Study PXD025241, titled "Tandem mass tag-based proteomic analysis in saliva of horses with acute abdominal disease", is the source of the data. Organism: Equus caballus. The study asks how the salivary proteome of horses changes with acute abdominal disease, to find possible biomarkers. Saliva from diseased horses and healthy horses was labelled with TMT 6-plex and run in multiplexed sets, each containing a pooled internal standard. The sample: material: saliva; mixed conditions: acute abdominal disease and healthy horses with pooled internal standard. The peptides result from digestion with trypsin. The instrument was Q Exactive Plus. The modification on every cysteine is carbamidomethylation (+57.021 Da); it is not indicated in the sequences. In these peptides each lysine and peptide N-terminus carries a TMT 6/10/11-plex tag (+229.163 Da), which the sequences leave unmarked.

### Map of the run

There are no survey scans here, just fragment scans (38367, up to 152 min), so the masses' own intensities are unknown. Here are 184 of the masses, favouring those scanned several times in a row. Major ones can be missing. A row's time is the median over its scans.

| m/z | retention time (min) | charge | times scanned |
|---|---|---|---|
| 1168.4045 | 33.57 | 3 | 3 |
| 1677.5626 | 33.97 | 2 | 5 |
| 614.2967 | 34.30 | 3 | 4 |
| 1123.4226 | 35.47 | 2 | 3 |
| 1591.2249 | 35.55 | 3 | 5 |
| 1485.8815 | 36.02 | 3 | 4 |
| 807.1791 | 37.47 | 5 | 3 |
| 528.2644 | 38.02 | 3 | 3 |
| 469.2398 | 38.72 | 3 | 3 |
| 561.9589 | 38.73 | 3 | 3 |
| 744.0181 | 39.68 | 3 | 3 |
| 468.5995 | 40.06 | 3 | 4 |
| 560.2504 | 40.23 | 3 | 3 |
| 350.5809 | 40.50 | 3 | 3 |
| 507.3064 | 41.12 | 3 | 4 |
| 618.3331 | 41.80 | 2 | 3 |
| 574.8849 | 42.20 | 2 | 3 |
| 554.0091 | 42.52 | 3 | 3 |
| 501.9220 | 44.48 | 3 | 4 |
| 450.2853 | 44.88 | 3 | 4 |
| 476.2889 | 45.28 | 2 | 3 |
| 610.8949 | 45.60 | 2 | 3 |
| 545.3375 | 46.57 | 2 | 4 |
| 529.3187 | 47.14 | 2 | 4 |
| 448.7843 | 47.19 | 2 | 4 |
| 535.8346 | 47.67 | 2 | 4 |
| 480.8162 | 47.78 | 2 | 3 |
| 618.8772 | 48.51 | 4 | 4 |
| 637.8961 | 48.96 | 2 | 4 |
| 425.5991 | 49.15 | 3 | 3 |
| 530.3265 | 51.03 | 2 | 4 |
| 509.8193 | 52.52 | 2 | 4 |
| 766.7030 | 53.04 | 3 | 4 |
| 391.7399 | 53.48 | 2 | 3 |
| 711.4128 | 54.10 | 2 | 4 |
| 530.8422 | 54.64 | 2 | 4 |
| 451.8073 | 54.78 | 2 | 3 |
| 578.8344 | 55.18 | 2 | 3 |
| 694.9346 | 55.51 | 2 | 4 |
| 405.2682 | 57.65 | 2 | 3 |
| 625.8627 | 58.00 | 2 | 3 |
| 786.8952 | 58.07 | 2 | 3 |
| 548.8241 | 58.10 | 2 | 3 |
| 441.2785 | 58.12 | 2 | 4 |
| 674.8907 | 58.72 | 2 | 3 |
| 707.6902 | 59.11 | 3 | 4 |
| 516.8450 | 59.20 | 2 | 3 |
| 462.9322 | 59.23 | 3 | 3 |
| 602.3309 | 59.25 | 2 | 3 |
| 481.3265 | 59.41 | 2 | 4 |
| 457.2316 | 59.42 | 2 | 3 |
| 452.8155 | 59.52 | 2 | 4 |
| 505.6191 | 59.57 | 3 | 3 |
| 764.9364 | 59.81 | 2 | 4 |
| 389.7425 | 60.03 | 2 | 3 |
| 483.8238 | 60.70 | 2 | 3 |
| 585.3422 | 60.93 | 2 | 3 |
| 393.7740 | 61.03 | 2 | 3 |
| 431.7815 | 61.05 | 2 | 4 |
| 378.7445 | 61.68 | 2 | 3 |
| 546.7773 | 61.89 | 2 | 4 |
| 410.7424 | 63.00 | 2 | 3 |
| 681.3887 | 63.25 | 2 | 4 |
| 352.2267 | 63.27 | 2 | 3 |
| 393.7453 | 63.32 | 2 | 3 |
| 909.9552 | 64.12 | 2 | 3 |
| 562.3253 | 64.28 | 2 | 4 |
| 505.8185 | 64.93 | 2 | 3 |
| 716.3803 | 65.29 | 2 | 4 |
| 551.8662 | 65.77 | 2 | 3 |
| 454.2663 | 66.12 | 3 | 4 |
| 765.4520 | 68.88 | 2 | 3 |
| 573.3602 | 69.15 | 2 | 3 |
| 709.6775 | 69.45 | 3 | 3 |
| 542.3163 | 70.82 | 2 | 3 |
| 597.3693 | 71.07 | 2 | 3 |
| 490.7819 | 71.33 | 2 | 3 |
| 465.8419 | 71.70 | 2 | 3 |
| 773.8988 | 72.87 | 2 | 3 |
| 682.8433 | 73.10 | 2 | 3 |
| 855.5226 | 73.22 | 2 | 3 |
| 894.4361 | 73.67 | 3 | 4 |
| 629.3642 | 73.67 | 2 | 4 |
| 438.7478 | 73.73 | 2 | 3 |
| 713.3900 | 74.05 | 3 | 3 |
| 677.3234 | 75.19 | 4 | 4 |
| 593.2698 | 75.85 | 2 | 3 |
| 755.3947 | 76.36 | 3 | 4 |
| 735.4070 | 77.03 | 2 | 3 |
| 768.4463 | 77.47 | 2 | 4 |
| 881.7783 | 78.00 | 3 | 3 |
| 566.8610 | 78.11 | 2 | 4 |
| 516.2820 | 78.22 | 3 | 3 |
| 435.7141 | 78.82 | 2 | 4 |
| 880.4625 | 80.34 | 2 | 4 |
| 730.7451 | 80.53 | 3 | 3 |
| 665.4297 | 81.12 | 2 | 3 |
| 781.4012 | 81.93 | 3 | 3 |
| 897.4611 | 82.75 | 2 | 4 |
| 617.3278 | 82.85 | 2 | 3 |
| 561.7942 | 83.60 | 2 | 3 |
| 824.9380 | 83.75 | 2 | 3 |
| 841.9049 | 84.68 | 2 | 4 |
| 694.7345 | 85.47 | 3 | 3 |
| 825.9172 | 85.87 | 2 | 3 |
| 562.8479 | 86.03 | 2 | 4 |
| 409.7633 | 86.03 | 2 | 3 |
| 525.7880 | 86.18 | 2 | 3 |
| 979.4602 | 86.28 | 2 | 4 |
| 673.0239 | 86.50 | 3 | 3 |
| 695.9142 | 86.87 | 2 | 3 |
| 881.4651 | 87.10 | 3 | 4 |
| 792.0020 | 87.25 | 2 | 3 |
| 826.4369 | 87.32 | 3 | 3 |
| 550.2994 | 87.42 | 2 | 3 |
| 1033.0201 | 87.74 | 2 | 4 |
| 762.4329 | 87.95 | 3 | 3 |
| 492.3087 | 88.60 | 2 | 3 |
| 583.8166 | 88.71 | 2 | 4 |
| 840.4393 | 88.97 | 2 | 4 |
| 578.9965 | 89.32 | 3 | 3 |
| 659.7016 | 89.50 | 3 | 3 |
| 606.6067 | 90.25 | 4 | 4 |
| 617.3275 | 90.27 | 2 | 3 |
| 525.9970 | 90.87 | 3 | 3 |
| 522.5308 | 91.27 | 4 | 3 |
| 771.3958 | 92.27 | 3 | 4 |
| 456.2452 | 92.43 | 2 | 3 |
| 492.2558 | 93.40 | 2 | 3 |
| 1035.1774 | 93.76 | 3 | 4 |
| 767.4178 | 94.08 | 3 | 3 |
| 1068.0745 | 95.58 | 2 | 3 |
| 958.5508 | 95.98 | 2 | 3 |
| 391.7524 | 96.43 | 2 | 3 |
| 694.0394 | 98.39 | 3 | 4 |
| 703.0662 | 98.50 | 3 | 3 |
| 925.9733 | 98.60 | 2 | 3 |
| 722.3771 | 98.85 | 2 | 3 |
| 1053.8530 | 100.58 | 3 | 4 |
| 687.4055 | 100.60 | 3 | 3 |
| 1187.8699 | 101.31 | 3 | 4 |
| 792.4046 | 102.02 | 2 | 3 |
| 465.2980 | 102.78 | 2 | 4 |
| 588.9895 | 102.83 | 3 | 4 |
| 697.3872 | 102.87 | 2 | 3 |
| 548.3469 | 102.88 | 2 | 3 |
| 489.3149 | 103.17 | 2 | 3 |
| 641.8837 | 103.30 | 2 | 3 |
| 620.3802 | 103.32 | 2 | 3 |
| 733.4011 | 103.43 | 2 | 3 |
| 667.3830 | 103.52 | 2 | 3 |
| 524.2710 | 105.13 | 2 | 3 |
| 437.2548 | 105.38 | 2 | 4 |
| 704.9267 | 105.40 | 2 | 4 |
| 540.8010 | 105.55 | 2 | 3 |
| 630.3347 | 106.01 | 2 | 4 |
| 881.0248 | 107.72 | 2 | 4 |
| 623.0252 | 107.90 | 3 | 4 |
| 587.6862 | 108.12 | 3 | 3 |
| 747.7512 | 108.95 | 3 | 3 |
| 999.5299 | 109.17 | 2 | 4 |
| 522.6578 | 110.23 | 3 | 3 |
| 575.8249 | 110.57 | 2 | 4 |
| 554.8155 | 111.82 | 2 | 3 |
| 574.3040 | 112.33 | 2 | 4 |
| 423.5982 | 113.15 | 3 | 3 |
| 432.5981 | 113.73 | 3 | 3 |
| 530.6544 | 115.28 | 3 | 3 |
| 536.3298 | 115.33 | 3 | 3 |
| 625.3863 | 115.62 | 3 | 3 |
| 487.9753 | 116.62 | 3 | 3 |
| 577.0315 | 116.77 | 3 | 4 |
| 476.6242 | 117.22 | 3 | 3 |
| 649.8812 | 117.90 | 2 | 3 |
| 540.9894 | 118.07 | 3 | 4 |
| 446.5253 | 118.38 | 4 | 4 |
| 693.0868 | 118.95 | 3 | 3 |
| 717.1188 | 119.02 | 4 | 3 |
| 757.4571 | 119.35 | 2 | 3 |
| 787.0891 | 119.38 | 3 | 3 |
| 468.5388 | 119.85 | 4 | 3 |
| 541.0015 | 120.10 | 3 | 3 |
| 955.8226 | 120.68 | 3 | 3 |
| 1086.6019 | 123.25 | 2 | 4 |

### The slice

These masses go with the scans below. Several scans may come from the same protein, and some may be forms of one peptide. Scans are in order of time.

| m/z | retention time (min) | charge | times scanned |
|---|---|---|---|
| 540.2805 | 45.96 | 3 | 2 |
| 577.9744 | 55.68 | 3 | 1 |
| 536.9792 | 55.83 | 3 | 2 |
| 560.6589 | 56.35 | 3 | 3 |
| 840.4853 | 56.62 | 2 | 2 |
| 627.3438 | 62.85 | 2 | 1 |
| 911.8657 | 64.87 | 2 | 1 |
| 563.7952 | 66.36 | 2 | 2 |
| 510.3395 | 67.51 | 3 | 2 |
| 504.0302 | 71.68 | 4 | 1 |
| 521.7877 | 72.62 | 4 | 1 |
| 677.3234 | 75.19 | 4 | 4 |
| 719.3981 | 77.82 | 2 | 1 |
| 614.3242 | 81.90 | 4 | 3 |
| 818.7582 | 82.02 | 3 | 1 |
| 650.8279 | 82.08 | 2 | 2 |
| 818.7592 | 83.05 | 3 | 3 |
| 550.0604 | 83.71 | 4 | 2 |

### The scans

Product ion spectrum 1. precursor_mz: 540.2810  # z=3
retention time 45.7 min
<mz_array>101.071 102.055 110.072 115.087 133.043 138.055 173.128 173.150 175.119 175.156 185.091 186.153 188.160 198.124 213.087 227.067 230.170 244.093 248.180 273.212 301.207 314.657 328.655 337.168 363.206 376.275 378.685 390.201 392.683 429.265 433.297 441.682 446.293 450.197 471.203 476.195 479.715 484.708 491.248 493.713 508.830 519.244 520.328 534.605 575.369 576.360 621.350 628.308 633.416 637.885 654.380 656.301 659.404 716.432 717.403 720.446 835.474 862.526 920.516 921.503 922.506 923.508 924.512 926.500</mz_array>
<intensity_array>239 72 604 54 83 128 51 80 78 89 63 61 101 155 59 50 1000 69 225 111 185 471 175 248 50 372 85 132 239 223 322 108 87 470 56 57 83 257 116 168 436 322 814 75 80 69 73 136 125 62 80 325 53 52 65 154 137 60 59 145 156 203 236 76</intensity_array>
Best match: CEHQDSISGK - 0.99
Source protein: Albumin (ALB, P35747)
Marked peaks: y1 = 376.275, y2 = 433.297, y3 = 520.328, y4 = 633.416, y5 = 720.446, y6 = 835.474, b1 = 390.201, b2 = 519.244, b3 = 656.301, b3(2+) = 328.655, b4(2+) = 392.683, b5(2+) = 450.197, b6(2+) = 493.713, b5-NH3(2+) = 441.682, b6-H2O(2+) = 484.708, a2 = 491.248, a3 = 628.308, precursor-NH3(3+) = 534.605, int(QD) = 244.093, imm. Q = 101.071, imm. E = 102.055, imm. H = 110.072, imm. C(cam) = 133.043, whole tag = 230.170

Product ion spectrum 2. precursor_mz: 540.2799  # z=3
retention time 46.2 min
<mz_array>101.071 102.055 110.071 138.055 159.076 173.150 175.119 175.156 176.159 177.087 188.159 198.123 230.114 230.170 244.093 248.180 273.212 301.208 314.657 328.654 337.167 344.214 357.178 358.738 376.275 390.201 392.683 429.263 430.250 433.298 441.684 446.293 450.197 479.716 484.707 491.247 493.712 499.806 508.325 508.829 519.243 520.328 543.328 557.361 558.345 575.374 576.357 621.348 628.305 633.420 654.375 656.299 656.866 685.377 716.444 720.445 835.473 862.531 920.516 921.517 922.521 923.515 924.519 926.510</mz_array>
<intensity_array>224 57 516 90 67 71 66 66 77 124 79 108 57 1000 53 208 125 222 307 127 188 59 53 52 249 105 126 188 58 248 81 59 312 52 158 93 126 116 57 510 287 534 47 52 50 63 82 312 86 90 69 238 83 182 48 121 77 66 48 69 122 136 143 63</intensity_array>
The same precursor as scan 1. Shared peaks include scan 1's b4(2+), b5(2+), b6(2+), y1, y2, y3, y5 and y6.
Best match: CEHQDSISGK - 0.99
Source protein: Albumin (ALB, P35747)
Marked peaks: y1 = 376.275, y2 = 433.298, y3 = 520.328, y5 = 720.445, y6 = 835.473, b1 = 390.201, b2 = 519.243, b3 = 656.299, b3(2+) = 328.654, b4(2+) = 392.683, b5(2+) = 450.197, b6(2+) = 493.712, b5-NH3(2+) = 441.684, b6-H2O(2+) = 484.707, a2 = 491.247, a3 = 628.305, imm. Q = 101.071, imm. E = 102.055, imm. H = 110.071, whole tag = 230.170

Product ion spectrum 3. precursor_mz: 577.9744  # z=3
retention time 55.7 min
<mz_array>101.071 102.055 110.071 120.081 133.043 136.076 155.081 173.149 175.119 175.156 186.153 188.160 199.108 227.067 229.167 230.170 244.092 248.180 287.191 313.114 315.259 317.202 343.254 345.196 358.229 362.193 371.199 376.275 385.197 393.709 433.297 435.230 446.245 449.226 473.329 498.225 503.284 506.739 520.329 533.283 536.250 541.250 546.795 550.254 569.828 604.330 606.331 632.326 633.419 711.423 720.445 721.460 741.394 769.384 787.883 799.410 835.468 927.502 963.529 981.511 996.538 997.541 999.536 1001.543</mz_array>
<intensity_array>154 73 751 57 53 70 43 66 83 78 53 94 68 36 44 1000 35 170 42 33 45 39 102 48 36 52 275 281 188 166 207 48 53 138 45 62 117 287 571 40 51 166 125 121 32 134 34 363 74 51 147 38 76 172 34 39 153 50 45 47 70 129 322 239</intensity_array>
Relative to scan 1, the neutral mass is about 113.08 Da heavier. Shared peaks include scan 1's y1, y2, y3, y4, y5 and y6. Moved by the same mass, divided by the ion's charge: scan 1's b1 to 503.284 (b2 here), b2 to 632.326 (b3 here), b3 to 769.384 (b4 here), b3(2+) to 385.197 (b4(2+) here), b4(2+) to 449.226 (b5(2+) here).
Best match: ICEHQDSISGK - 0.99
Source protein: Albumin (ALB, P35747)
Marked peaks: y1 = 376.275, y2 = 433.297, y3 = 520.329, y4 = 633.419, y5 = 720.445, y6 = 835.468, y7 = 963.529, b1 = 343.254, b2 = 503.284, b3 = 632.326, b4 = 769.384, b4(2+) = 385.197, b5(2+) = 449.226, b6(2+) = 506.739, b7(2+) = 550.254, b6-NH3(2+) = 498.225, b7-H2O(2+) = 541.250, a1 = 315.259, a3 = 604.330, a4 = 741.394, int(QD) = 244.092, imm. Q = 101.071, imm. E = 102.055, imm. H = 110.071, imm. C(cam) = 133.043, whole tag = 230.170

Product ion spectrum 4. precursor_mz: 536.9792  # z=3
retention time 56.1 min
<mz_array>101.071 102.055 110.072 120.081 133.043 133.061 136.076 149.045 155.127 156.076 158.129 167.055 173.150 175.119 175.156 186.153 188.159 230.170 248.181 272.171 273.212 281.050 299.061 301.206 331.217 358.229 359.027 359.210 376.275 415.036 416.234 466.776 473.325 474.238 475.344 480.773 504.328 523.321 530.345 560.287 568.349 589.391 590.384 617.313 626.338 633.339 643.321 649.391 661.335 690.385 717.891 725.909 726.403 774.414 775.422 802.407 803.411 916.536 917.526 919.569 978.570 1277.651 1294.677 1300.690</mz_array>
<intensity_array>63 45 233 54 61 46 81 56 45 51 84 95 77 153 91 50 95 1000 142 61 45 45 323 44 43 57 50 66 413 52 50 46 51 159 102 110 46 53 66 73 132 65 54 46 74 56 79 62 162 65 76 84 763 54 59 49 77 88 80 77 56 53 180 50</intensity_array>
Best match: EDKEICK - 0.40
Source protein: Albumin (ALB, P35747), if the peptide is right
Marked peaks: y1 = 376.275, y3 = 649.391, y5(2+) = 568.349, b1 = 359.210, b2 = 474.238, b4(2+) = 480.773, a1 = 331.217, imm. E = 102.055, imm. C(cam) = 133.043, whole tag = 230.170

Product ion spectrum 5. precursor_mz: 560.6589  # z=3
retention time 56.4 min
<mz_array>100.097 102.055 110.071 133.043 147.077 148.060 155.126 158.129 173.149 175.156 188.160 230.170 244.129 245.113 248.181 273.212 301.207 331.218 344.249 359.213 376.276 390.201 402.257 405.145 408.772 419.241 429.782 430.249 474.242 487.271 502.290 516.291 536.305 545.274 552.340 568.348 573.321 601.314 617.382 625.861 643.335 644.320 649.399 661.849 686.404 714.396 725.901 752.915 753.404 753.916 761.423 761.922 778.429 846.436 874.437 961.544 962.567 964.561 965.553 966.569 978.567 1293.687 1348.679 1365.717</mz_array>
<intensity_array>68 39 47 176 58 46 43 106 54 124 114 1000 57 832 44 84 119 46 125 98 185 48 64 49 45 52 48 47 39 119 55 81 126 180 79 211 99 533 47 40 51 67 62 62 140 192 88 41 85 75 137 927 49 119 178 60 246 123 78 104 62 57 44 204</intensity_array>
Best match: AEDKEICK - 0.90
Source protein: Albumin (ALB, P35747)
Marked peaks: y1 = 376.276, y2 = 536.305, y4 = 778.429, y5(2+) = 568.348, y6(2+) = 625.861, b1 = 301.207, b2 = 430.249, b3 = 545.274, b5(2+) = 516.291, a1 = 273.212, a2 = 402.257, imm. E = 102.055, imm. C(cam) = 133.043, whole tag = 230.170

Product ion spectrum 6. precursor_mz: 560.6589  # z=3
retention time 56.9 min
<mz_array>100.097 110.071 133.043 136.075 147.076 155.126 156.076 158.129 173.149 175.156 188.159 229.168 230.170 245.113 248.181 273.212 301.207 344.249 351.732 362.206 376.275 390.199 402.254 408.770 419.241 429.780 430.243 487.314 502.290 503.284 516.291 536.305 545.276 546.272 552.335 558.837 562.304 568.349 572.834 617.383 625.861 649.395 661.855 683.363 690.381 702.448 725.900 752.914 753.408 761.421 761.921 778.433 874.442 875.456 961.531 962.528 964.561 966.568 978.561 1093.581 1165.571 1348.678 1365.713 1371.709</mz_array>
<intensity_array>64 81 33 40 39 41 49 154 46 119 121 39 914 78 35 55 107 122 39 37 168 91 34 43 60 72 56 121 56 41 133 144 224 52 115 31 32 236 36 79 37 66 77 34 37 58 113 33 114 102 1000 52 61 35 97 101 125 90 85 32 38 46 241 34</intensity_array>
The same precursor as scan 5. Recurring here: that scan's b1, b3, b5(2+), y1, y2, y4, y5(2+) and y6(2+).
Best match: AEDKEICK - 0.99
Source protein: Albumin (ALB, P35747)
Marked peaks: y1 = 376.275, y2 = 536.305, y3 = 649.395, y4 = 778.433, y5(2+) = 568.349, y6(2+) = 625.861, y7(2+) = 690.381, b1 = 301.207, b3 = 545.276, b5(2+) = 516.291, b6(2+) = 572.834, a1 = 273.212, a2 = 402.254, imm. C(cam) = 133.043, whole tag = 230.170

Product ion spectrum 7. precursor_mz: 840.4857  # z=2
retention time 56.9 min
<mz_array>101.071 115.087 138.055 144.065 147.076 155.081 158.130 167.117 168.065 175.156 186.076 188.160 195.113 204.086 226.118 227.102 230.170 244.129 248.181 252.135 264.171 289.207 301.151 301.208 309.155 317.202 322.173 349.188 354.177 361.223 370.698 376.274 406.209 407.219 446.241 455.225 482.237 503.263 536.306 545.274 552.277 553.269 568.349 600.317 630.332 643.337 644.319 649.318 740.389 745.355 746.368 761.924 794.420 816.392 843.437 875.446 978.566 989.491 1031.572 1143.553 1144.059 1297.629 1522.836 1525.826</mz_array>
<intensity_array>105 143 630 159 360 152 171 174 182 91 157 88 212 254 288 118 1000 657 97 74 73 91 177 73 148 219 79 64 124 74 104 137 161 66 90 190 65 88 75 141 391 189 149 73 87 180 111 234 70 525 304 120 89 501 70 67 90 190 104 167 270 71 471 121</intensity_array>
Same neutral mass as scan 5, in a different charge state. Shared peaks include scan 5's b1, b3, y1, y2 and y5(2+).
Best match: AEDKEICK - 0.70
Source protein: Albumin (ALB, P35747), if the peptide is right
Marked peaks: y1 = 376.274, y2 = 536.306, y5(2+) = 568.349, b1 = 301.208, b3 = 545.274, b5 = 1031.572, whole tag = 230.170

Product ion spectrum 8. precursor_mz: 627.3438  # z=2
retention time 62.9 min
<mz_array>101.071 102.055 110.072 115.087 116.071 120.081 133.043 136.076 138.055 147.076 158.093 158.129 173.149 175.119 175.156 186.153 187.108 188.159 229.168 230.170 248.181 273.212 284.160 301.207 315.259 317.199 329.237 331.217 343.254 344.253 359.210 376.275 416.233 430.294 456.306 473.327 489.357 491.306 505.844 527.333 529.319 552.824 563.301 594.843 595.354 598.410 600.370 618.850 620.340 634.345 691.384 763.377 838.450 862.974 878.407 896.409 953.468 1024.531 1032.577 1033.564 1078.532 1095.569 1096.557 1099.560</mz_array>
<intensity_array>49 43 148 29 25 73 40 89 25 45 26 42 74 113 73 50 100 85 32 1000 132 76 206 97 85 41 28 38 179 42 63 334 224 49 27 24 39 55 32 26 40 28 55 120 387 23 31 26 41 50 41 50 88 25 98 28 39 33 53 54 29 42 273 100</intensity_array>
Best match: ADFAEDK - 0.99
Source protein: Albumin (ALB, P35747)
Marked peaks: y1 = 376.275, y2 = 491.306, y3 = 620.340, y4 = 691.384, y5 = 838.450, y6 = 953.468, b1 = 301.207, b2 = 416.233, b3 = 563.301, b4 = 634.345, b5 = 763.377, b6 = 878.407, a1 = 273.212, imm. E = 102.055, imm. F = 120.081, whole tag = 230.170

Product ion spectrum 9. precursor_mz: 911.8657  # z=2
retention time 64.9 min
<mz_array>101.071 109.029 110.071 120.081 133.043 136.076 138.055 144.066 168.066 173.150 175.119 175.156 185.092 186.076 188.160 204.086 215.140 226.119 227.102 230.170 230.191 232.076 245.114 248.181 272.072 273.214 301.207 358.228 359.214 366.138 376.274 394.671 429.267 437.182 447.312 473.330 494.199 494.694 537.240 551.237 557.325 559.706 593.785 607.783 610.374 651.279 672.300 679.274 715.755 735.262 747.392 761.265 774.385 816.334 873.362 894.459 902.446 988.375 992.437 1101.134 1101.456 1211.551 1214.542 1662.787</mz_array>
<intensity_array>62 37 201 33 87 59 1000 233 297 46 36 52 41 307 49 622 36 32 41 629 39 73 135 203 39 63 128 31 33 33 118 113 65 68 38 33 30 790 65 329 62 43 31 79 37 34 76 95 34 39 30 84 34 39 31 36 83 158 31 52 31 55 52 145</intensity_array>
Best match: ECCHGDLLECADD - 0.99
Source protein: Albumin (ALB, P35747)
Marked peaks: b1 = 359.214, b3 = 679.274, b4 = 816.334, b5 = 873.362, b6 = 988.375, b6(2+) = 494.694, b7 = 1101.456, b7(2+) = 551.237, b8 = 1214.542, b8(2+) = 607.783, b9(2+) = 672.300, a3 = 651.279, imm. H = 110.071, imm. C(cam) = 133.043, whole tag = 230.170

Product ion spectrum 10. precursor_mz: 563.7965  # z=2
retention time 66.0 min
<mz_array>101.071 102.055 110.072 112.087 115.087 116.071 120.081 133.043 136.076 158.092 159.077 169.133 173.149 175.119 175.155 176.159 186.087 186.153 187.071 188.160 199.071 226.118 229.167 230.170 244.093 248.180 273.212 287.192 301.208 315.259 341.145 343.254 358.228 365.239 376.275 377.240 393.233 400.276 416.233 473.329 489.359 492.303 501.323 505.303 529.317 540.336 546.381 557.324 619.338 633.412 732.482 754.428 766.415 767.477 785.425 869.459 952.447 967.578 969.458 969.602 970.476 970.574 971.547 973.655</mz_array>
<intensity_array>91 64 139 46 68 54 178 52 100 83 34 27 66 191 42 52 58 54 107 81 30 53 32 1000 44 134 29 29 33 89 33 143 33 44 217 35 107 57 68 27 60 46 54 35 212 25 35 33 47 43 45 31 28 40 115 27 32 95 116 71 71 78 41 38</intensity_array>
Best match: FQNFGER - 0.35
Source protein: Albumin (ALB, P35747), if the peptide is right
Marked peaks: y1 = 175.119, b1 = 377.240, b2 = 505.303, b3 = 619.338, b4 = 766.415, y1-NH3 = 158.092, imm. Q = 101.071, imm. E = 102.055, imm. R-NH3 = 112.087, imm. F = 120.081, whole tag = 230.170

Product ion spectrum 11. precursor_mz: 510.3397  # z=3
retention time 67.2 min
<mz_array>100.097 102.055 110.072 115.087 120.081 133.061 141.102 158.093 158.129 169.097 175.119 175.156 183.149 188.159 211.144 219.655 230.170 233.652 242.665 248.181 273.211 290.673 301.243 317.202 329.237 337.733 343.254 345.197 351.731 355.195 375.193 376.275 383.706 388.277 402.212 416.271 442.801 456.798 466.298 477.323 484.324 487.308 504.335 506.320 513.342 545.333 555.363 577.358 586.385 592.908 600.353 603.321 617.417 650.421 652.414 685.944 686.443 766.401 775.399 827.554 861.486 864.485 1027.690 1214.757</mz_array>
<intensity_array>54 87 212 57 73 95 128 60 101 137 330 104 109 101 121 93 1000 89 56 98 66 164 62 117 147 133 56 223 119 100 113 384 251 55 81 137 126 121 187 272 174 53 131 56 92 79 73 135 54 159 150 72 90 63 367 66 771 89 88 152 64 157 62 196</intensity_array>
Best match: DKPLLQK - 0.98
Source protein: Albumin (ALB, P35747)
Marked peaks: y1 = 376.275, y2 = 504.335, y3 = 617.417, y5 = 827.554, y6(2+) = 592.908, b1 = 345.197, b2(2+) = 351.731, b4(2+) = 456.798, b5(2+) = 513.342, y2-NH3 = 487.308, a1 = 317.202, whole tag = 230.170

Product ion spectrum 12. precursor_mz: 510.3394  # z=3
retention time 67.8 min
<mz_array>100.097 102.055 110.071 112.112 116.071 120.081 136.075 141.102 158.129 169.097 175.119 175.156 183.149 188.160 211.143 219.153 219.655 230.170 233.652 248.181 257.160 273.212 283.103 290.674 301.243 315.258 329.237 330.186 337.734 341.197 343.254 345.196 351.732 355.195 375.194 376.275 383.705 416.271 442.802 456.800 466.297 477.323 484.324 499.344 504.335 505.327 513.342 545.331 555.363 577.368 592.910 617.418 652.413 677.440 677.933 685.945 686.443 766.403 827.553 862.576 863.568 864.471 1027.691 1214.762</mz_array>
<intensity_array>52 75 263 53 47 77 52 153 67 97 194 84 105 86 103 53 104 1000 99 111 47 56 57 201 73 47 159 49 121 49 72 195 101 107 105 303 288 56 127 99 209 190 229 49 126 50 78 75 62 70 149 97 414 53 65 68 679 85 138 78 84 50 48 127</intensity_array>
The same precursor as scan 11. Recurring here: that scan's b2(2+), b4(2+), b5(2+), y1, y2, y3, y5 and y6(2+).
Best match: DKPLLQK - 0.95
Source protein: Albumin (ALB, P35747)
Marked peaks: y1 = 376.275, y2 = 504.335, y3 = 617.418, y5 = 827.553, y6(2+) = 592.910, b1 = 345.196, b2(2+) = 351.732, b4(2+) = 456.800, b5(2+) = 513.342, b6(2+) = 577.368, whole tag = 230.170

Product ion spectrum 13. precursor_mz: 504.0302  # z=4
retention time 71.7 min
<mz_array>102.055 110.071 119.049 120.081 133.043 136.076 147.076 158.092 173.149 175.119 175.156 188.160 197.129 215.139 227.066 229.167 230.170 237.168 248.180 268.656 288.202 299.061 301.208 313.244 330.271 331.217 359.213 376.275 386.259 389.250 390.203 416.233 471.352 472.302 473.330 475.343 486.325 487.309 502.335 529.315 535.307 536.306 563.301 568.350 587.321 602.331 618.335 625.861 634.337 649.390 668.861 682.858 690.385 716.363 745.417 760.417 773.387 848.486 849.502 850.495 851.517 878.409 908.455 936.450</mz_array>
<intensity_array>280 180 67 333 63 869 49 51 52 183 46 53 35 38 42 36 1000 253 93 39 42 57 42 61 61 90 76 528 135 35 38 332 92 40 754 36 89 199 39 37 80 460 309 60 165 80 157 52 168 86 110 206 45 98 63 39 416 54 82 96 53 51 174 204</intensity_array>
Compared with scan 5, the neutral mass is about 333.14 Da heavier. Recurring here: that scan's b1, y1, y2, y5(2+) and y6(2+). Shifted by that mass, divided by the ion's charge: that scan's b3 to 878.409 (b6 here), b5(2+) to 682.858 (b8(2+) here).
Best match: ADFAEDKEICK - 0.99
Source protein: Albumin (ALB, P35747)
Marked peaks: y1 = 376.275, y2 = 536.306, y2(2+) = 268.656, y3 = 649.390, y5(2+) = 568.350, y6(2+) = 625.861, y7(2+) = 690.385, b1 = 301.208, b2 = 416.233, b3 = 563.301, b4 = 634.337, b6 = 878.409, b7(2+) = 618.335, b8(2+) = 682.858, y4-H2O = 760.417, a3 = 535.307, int(EDK) = 602.331, imm. E = 102.055, imm. F = 120.081, imm. C(cam) = 133.043, whole tag = 230.170

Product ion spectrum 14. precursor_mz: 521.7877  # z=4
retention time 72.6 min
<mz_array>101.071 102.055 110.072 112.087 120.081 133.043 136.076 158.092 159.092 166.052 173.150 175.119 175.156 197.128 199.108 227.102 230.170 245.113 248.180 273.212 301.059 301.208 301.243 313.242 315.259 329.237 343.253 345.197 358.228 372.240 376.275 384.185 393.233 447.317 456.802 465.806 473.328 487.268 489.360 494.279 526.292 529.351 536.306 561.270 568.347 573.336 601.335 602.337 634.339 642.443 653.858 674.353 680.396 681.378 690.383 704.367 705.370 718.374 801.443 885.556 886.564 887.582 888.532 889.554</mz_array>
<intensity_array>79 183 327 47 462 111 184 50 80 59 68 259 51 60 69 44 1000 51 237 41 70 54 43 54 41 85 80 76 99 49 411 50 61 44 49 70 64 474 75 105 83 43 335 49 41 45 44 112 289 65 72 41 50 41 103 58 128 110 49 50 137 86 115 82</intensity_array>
Relative to scan 13, the neutral mass is about 71.03 Da heavier. Shared peaks include scan 13's b1, y1, y2, y5(2+) and y7(2+). Shifted by that mass, divided by the ion's charge: that scan's b2 to 487.268 (b3 here), b3 to 634.339 (b4 here), b4 to 705.370 (b5 here), b7(2+) to 653.858 (b8(2+) here), b8(2+) to 718.374 (b9(2+) here).
Best match: AADFAEDKEICK - 0.99
Source protein: Albumin (ALB, P35747)
Marked peaks: y1 = 376.275, y2 = 536.306, y5(2+) = 568.347, y7(2+) = 690.383, b1 = 301.208, b2 = 372.240, b3 = 487.268, b4 = 634.339, b5 = 705.370, b8(2+) = 653.858, b9(2+) = 718.374, y7-H2O(2+) = 681.378, a1 = 273.212, int(EDK) = 602.337, imm. E = 102.055, imm. F = 120.081, imm. C(cam) = 133.043, whole tag = 230.170

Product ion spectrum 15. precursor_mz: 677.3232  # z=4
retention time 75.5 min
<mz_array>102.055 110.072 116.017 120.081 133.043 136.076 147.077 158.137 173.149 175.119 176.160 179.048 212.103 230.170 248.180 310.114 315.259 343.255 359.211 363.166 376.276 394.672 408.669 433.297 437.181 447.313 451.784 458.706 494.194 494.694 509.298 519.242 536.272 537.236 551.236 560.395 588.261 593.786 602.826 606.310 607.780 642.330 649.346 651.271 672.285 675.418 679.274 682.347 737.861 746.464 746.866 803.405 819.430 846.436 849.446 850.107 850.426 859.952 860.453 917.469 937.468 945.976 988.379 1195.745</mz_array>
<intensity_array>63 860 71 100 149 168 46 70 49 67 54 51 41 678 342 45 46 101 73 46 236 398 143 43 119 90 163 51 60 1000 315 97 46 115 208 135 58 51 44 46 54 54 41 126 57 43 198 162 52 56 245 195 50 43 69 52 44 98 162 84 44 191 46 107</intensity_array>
Relative to scan 9, this peptide measures about 883.55 Da heavier. Recurring here: that scan's b1, b3, b6, b6(2+), b7(2+) and b8(2+).
Best match: ECCHGDLLECADDRADLAK - 0.99
Source protein: Albumin (ALB, P35747)
Marked peaks: y1 = 376.276, y2 = 447.313, y3 = 560.395, y4 = 675.418, y5 = 746.464, y6(2+) = 451.784, y7(2+) = 509.298, y10(2+) = 682.347, y11(2+) = 746.866, y12(2+) = 803.405, y13(2+) = 859.952, y14(2+) = 917.469, y15(2+) = 945.976, b1 = 359.211, b2 = 519.242, b3 = 679.274, b4(2+) = 408.669, b5(2+) = 437.181, b6 = 988.379, b6(2+) = 494.694, b7(2+) = 551.236, b8(2+) = 607.780, y11-H2O(2+) = 737.861, y15-NH3(2+) = 937.468, a3 = 651.271, int(HGD) = 310.114, imm. E = 102.055, imm. H = 110.072, imm. C(cam) = 133.043, whole tag = 230.170, y13(2+)+i = 860.453

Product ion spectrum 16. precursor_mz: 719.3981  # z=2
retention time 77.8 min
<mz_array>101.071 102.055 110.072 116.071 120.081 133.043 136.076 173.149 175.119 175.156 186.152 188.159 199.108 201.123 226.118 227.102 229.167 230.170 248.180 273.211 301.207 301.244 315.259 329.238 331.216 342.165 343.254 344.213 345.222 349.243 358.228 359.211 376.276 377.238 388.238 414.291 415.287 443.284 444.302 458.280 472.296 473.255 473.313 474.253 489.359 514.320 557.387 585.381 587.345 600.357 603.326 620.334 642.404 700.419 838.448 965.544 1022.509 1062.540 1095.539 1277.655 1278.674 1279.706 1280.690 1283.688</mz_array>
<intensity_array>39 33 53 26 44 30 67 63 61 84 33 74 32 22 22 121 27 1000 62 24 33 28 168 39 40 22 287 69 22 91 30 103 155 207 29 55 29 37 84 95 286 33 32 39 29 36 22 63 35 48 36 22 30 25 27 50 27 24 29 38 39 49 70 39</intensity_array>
Against scan 8, the neutral mass is about 184.11 Da heavier. The peaks in common include that scan's y1, y3 and y5.
Best match: LAADFAEDK - 0.90
Source protein: Albumin (ALB, P35747)
Marked peaks: y1 = 376.276, y3 = 620.334, y5 = 838.448, y8 = 1095.539, b1 = 343.254, b2 = 414.291, b4 = 600.357, b8 = 1062.540, y3-NH3 = 603.326, a1 = 315.259, imm. E = 102.055, imm. F = 120.081, whole tag = 230.170

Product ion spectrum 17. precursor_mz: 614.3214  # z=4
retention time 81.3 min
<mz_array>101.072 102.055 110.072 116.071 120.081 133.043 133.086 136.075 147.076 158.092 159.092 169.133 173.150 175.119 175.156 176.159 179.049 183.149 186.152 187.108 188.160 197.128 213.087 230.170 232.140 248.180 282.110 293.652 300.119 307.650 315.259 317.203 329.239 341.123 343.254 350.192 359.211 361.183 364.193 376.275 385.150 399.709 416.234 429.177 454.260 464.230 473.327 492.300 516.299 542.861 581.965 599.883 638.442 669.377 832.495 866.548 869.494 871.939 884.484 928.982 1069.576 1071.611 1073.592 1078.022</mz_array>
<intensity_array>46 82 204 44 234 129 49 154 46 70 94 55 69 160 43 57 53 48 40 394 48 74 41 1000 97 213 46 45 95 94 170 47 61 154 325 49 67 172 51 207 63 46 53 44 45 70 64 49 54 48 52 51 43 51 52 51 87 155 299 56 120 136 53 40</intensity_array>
Best match: SHCIAEVKEDDLPSDLPA - 0.99
Source protein: Albumin (ALB, P35747)
Marked peaks: y2 = 187.108, b1 = 317.203, b2 = 454.260, b3(2+) = 307.650, b4(2+) = 364.193, b5(2+) = 399.709, b6(2+) = 464.230, b11(2+) = 871.939, imm. E = 102.055, imm. H = 110.072, imm. C(cam) = 133.043, whole tag = 230.170

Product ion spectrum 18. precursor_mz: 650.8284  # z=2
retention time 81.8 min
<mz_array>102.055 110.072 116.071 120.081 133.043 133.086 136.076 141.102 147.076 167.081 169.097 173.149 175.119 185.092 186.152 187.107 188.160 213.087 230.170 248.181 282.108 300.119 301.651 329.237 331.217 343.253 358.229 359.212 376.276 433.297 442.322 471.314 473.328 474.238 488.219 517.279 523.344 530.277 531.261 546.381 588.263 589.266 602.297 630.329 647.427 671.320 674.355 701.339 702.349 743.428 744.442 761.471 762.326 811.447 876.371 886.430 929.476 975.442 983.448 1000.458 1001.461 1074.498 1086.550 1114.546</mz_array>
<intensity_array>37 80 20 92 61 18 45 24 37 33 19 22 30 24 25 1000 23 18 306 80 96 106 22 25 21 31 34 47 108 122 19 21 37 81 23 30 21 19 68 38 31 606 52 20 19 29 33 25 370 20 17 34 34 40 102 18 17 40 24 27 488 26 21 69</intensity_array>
Best match: EDDLPSDLPA - 0.99
Source protein: Albumin (ALB, P35747)
Marked peaks: y2 = 187.107, b1 = 359.212, b2 = 474.238, b3 = 589.266, b4 = 702.349, b6 = 886.430, b7 = 1001.461, b8 = 1114.546, y2-H2O = 169.097, b7-H2O = 983.448, a1 = 331.217, a4 = 674.355, a8 = 1086.550, int(PS-H2O) = 167.081, int(PS) = 185.092, int(PSD-H2O) = 282.108, int(PSD) = 300.119, imm. E = 102.055, whole tag = 230.170

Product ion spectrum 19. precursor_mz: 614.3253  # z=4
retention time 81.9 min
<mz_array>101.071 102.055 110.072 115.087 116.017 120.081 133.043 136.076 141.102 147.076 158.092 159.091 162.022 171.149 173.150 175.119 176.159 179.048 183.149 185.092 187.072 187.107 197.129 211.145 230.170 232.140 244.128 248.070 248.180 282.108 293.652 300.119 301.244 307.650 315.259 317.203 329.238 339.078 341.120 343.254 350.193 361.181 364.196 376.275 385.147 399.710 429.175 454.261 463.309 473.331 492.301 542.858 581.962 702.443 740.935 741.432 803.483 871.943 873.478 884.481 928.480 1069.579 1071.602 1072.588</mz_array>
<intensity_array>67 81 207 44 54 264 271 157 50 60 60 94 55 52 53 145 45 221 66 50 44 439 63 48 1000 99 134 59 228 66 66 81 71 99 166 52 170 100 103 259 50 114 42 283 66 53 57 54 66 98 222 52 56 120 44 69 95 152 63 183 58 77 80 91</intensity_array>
The same precursor as scan 17. Recurring here: that scan's b1, b2, b3(2+), b4(2+), b5(2+), b11(2+) and y2.
Best match: SHCIAEVKEDDLPSDLPA - 0.65
Source protein: Albumin (ALB, P35747), if the peptide is right
Marked peaks: y2 = 187.107, b1 = 317.203, b2 = 454.261, b3(2+) = 307.650, b4(2+) = 364.196, b5(2+) = 399.710, b11(2+) = 871.943, b12(2+) = 928.480, imm. E = 102.055, imm. H = 110.072, imm. C(cam) = 133.043, whole tag = 230.170

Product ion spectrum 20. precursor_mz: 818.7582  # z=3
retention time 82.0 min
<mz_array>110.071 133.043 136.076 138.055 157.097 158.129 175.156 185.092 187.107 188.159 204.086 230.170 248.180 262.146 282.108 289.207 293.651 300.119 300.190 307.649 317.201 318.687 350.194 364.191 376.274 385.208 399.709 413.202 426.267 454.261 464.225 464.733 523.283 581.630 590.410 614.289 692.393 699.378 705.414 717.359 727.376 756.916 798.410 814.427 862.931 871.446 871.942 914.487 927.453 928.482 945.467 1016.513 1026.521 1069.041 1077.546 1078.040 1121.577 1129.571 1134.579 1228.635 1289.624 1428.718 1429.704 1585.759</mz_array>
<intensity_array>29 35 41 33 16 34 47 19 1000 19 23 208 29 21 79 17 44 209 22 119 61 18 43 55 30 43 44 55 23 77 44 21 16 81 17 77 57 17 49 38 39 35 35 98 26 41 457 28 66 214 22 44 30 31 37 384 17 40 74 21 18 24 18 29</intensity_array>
The same neutral mass as scan 17, in a different charge state. Shared peaks include that scan's b1, b2, b3(2+), b4(2+), b5(2+), b6(2+), b11(2+) and y2.
Best match: SHCIAEVKEDDLPSDLPA - 0.99
Source protein: Albumin (ALB, P35747)
Marked peaks: y2 = 187.107, y3 = 300.190, b1 = 317.201, b2 = 454.261, b3 = 614.289, b3(2+) = 307.649, b4 = 727.376, b4(2+) = 364.191, b5 = 798.410, b5(2+) = 399.709, b6 = 927.453, b6(2+) = 464.225, b7 = 1026.521, b8(2+) = 692.393, b9(2+) = 756.916, b10(2+) = 814.427, b11(2+) = 871.942, b12(2+) = 928.482, b15(2+) = 1078.040, b16(2+) = 1134.579, b11-H2O(2+) = 862.931, b15-H2O(2+) = 1069.041, a1 = 289.207, a2 = 426.267, a4 = 699.378, int(PS-CO) = 157.097, int(PS) = 185.092, int(PSD-H2O) = 282.108, int(PSD) = 300.119, int(DLPS) = 413.202, int(KEDD) = 717.359, imm. H = 110.071, imm. C(cam) = 133.043, whole tag = 230.170

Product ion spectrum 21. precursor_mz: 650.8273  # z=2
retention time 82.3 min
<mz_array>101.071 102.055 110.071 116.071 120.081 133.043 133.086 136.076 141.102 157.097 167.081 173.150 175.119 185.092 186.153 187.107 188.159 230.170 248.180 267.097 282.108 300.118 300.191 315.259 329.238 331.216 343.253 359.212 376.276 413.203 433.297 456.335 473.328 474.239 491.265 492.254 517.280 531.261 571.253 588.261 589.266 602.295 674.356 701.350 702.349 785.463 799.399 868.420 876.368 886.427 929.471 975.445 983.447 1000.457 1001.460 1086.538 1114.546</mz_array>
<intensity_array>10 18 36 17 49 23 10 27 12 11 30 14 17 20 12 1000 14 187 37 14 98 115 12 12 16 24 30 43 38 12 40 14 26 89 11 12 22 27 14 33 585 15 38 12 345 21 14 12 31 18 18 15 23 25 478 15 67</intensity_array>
Same precursor as scan 18. The peaks in common include that scan's b1, b2, b3, b4, b6, b7, b8 and y2.
Best match: EDDLPSDLPA - 0.99
Source protein: Albumin (ALB, P35747)
Marked peaks: y2 = 187.107, y3 = 300.191, b1 = 359.212, b2 = 474.239, b3 = 589.266, b4 = 702.349, b5 = 799.399, b6 = 886.427, b7 = 1001.460, b8 = 1114.546, b3-H2O = 571.253, b6-H2O = 868.420, b7-H2O = 983.447, a1 = 331.216, a4 = 674.356, int(PS-CO) = 157.097, int(PS-H2O) = 167.081, int(PS) = 185.092, int(PSD-H2O) = 282.108, int(PSD) = 300.118, int(DLPS) = 413.203, imm. E = 102.055, whole tag = 230.170

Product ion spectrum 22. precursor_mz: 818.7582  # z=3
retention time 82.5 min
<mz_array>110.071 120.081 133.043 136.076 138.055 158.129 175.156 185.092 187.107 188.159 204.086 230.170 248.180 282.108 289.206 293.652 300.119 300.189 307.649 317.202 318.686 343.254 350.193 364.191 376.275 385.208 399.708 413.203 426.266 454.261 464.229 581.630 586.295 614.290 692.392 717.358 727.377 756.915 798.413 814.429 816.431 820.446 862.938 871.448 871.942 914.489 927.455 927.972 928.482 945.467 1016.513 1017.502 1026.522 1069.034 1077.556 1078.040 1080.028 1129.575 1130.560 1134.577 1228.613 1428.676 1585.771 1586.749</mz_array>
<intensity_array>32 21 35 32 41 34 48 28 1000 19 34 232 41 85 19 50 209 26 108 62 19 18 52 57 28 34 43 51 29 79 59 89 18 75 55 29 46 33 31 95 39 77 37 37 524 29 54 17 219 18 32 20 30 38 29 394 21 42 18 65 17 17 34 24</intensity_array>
The same precursor as scan 20. Shared peaks include that scan's b9(2+), b10(2+), b11(2+), b12(2+), b15(2+), b16(2+), y2 and y3.
Best match: SHCIAEVKEDDLPSDLPA - 0.99
Source protein: Albumin (ALB, P35747)
Marked peaks: y2 = 187.107, y3 = 300.189, b1 = 317.202, b2 = 454.261, b3 = 614.290, b3(2+) = 307.649, b4 = 727.377, b4(2+) = 364.191, b5 = 798.413, b5(2+) = 399.708, b6 = 927.455, b6(2+) = 464.229, b7 = 1026.522, b8(2+) = 692.392, b9(2+) = 756.915, b10(2+) = 814.429, b11(2+) = 871.942, b12(2+) = 928.482, b15(2+) = 1078.040, b16(2+) = 1134.577, b11-H2O(2+) = 862.938, b15-H2O(2+) = 1069.034, a1 = 289.206, a2 = 426.266, a3 = 586.295, int(PS) = 185.092, int(PSD-H2O) = 282.108, int(PSD) = 300.119, int(DLPS) = 413.203, int(KEDD) = 717.358, imm. H = 110.071, imm. C(cam) = 133.043, whole tag = 230.170

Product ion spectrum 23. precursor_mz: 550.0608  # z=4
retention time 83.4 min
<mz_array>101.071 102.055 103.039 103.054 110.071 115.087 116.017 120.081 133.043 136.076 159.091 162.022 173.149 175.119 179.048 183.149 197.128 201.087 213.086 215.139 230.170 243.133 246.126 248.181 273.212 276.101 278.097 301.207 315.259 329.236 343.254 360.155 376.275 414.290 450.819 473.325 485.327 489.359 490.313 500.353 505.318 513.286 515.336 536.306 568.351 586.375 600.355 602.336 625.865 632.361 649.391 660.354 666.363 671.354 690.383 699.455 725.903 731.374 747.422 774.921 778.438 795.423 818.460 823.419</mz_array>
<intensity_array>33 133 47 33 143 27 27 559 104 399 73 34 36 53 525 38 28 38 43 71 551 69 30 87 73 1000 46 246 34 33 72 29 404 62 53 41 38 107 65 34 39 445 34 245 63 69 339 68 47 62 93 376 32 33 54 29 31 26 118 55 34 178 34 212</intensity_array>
Relative to scan 14, the neutral mass is about 113.09 Da heavier. The peaks in common include scan 14's y1, y2, y5(2+) and y7(2+). Moved by the same mass: scan 14's b1 to 414.290 (b2 here), b2 to 485.327 (b3 here), b3 to 600.355 (b4 here), b4 to 747.422 (b5 here), b5 to 818.460 (b6 here).
Best match: LAADFAEDKEICK - 0.99
Source protein: Albumin (ALB, P35747)
Marked peaks: y1 = 376.275, y2 = 536.306, y3 = 649.391, y4 = 778.438, y5(2+) = 568.351, y6(2+) = 625.865, y7(2+) = 690.383, y8(2+) = 725.903, b1 = 343.254, b2 = 414.290, b3 = 485.327, b4 = 600.355, b5 = 747.422, b6 = 818.460, b10(2+) = 774.921, y3-NH3 = 632.361, a1 = 315.259, int(EDK) = 602.336, int(EDKE) = 731.374, imm. E = 102.055, imm. F = 120.081, imm. C(cam) = 133.043, whole tag = 230.170

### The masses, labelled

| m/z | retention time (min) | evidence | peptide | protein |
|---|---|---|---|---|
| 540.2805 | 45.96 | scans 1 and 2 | CEHQDSISGK | ALB |
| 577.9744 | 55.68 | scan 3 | ICEHQDSISGK | ALB |
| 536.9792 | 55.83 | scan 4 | EDKEICK (only a guess) | ALB, if the peptide is right |
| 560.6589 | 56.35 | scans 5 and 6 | AEDKEICK | ALB |
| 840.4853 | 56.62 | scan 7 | AEDKEICK (uncertain) | ALB, if the peptide is right |
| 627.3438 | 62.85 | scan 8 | ADFAEDK | ALB |
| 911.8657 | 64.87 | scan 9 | ECCHGDLLECADD | ALB |
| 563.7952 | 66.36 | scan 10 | FQNFGER (only a guess) | ALB, if the peptide is right |
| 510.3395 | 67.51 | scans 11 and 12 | DKPLLQK | ALB |
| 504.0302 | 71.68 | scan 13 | ADFAEDKEICK | ALB |
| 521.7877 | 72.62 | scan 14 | AADFAEDKEICK | ALB |
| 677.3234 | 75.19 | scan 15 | ECCHGDLLECADDRADLAK | ALB |
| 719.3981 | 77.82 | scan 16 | LAADFAEDK | ALB |
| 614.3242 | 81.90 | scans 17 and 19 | SHCIAEVKEDDLPSDLPA | ALB |
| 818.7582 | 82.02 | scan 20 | SHCIAEVKEDDLPSDLPA | ALB |
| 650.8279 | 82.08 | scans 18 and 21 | EDDLPSDLPA | ALB |
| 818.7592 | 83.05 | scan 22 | SHCIAEVKEDDLPSDLPA | ALB |
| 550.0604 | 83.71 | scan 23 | LAADFAEDKEICK | ALB |

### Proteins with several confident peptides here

- Scans 1, 2, 3, 5, 6, 8, 9, 11, 12, 13, 14, 15, 16, 17, 18, 20, 21, 22 and 23: 13 peptides of Albumin (ALB, P35747). These scans cover residues 267-285, 287-297 and 303-340 of its 607 residues. Scans 4, 7, 10 and 19 may belong here too.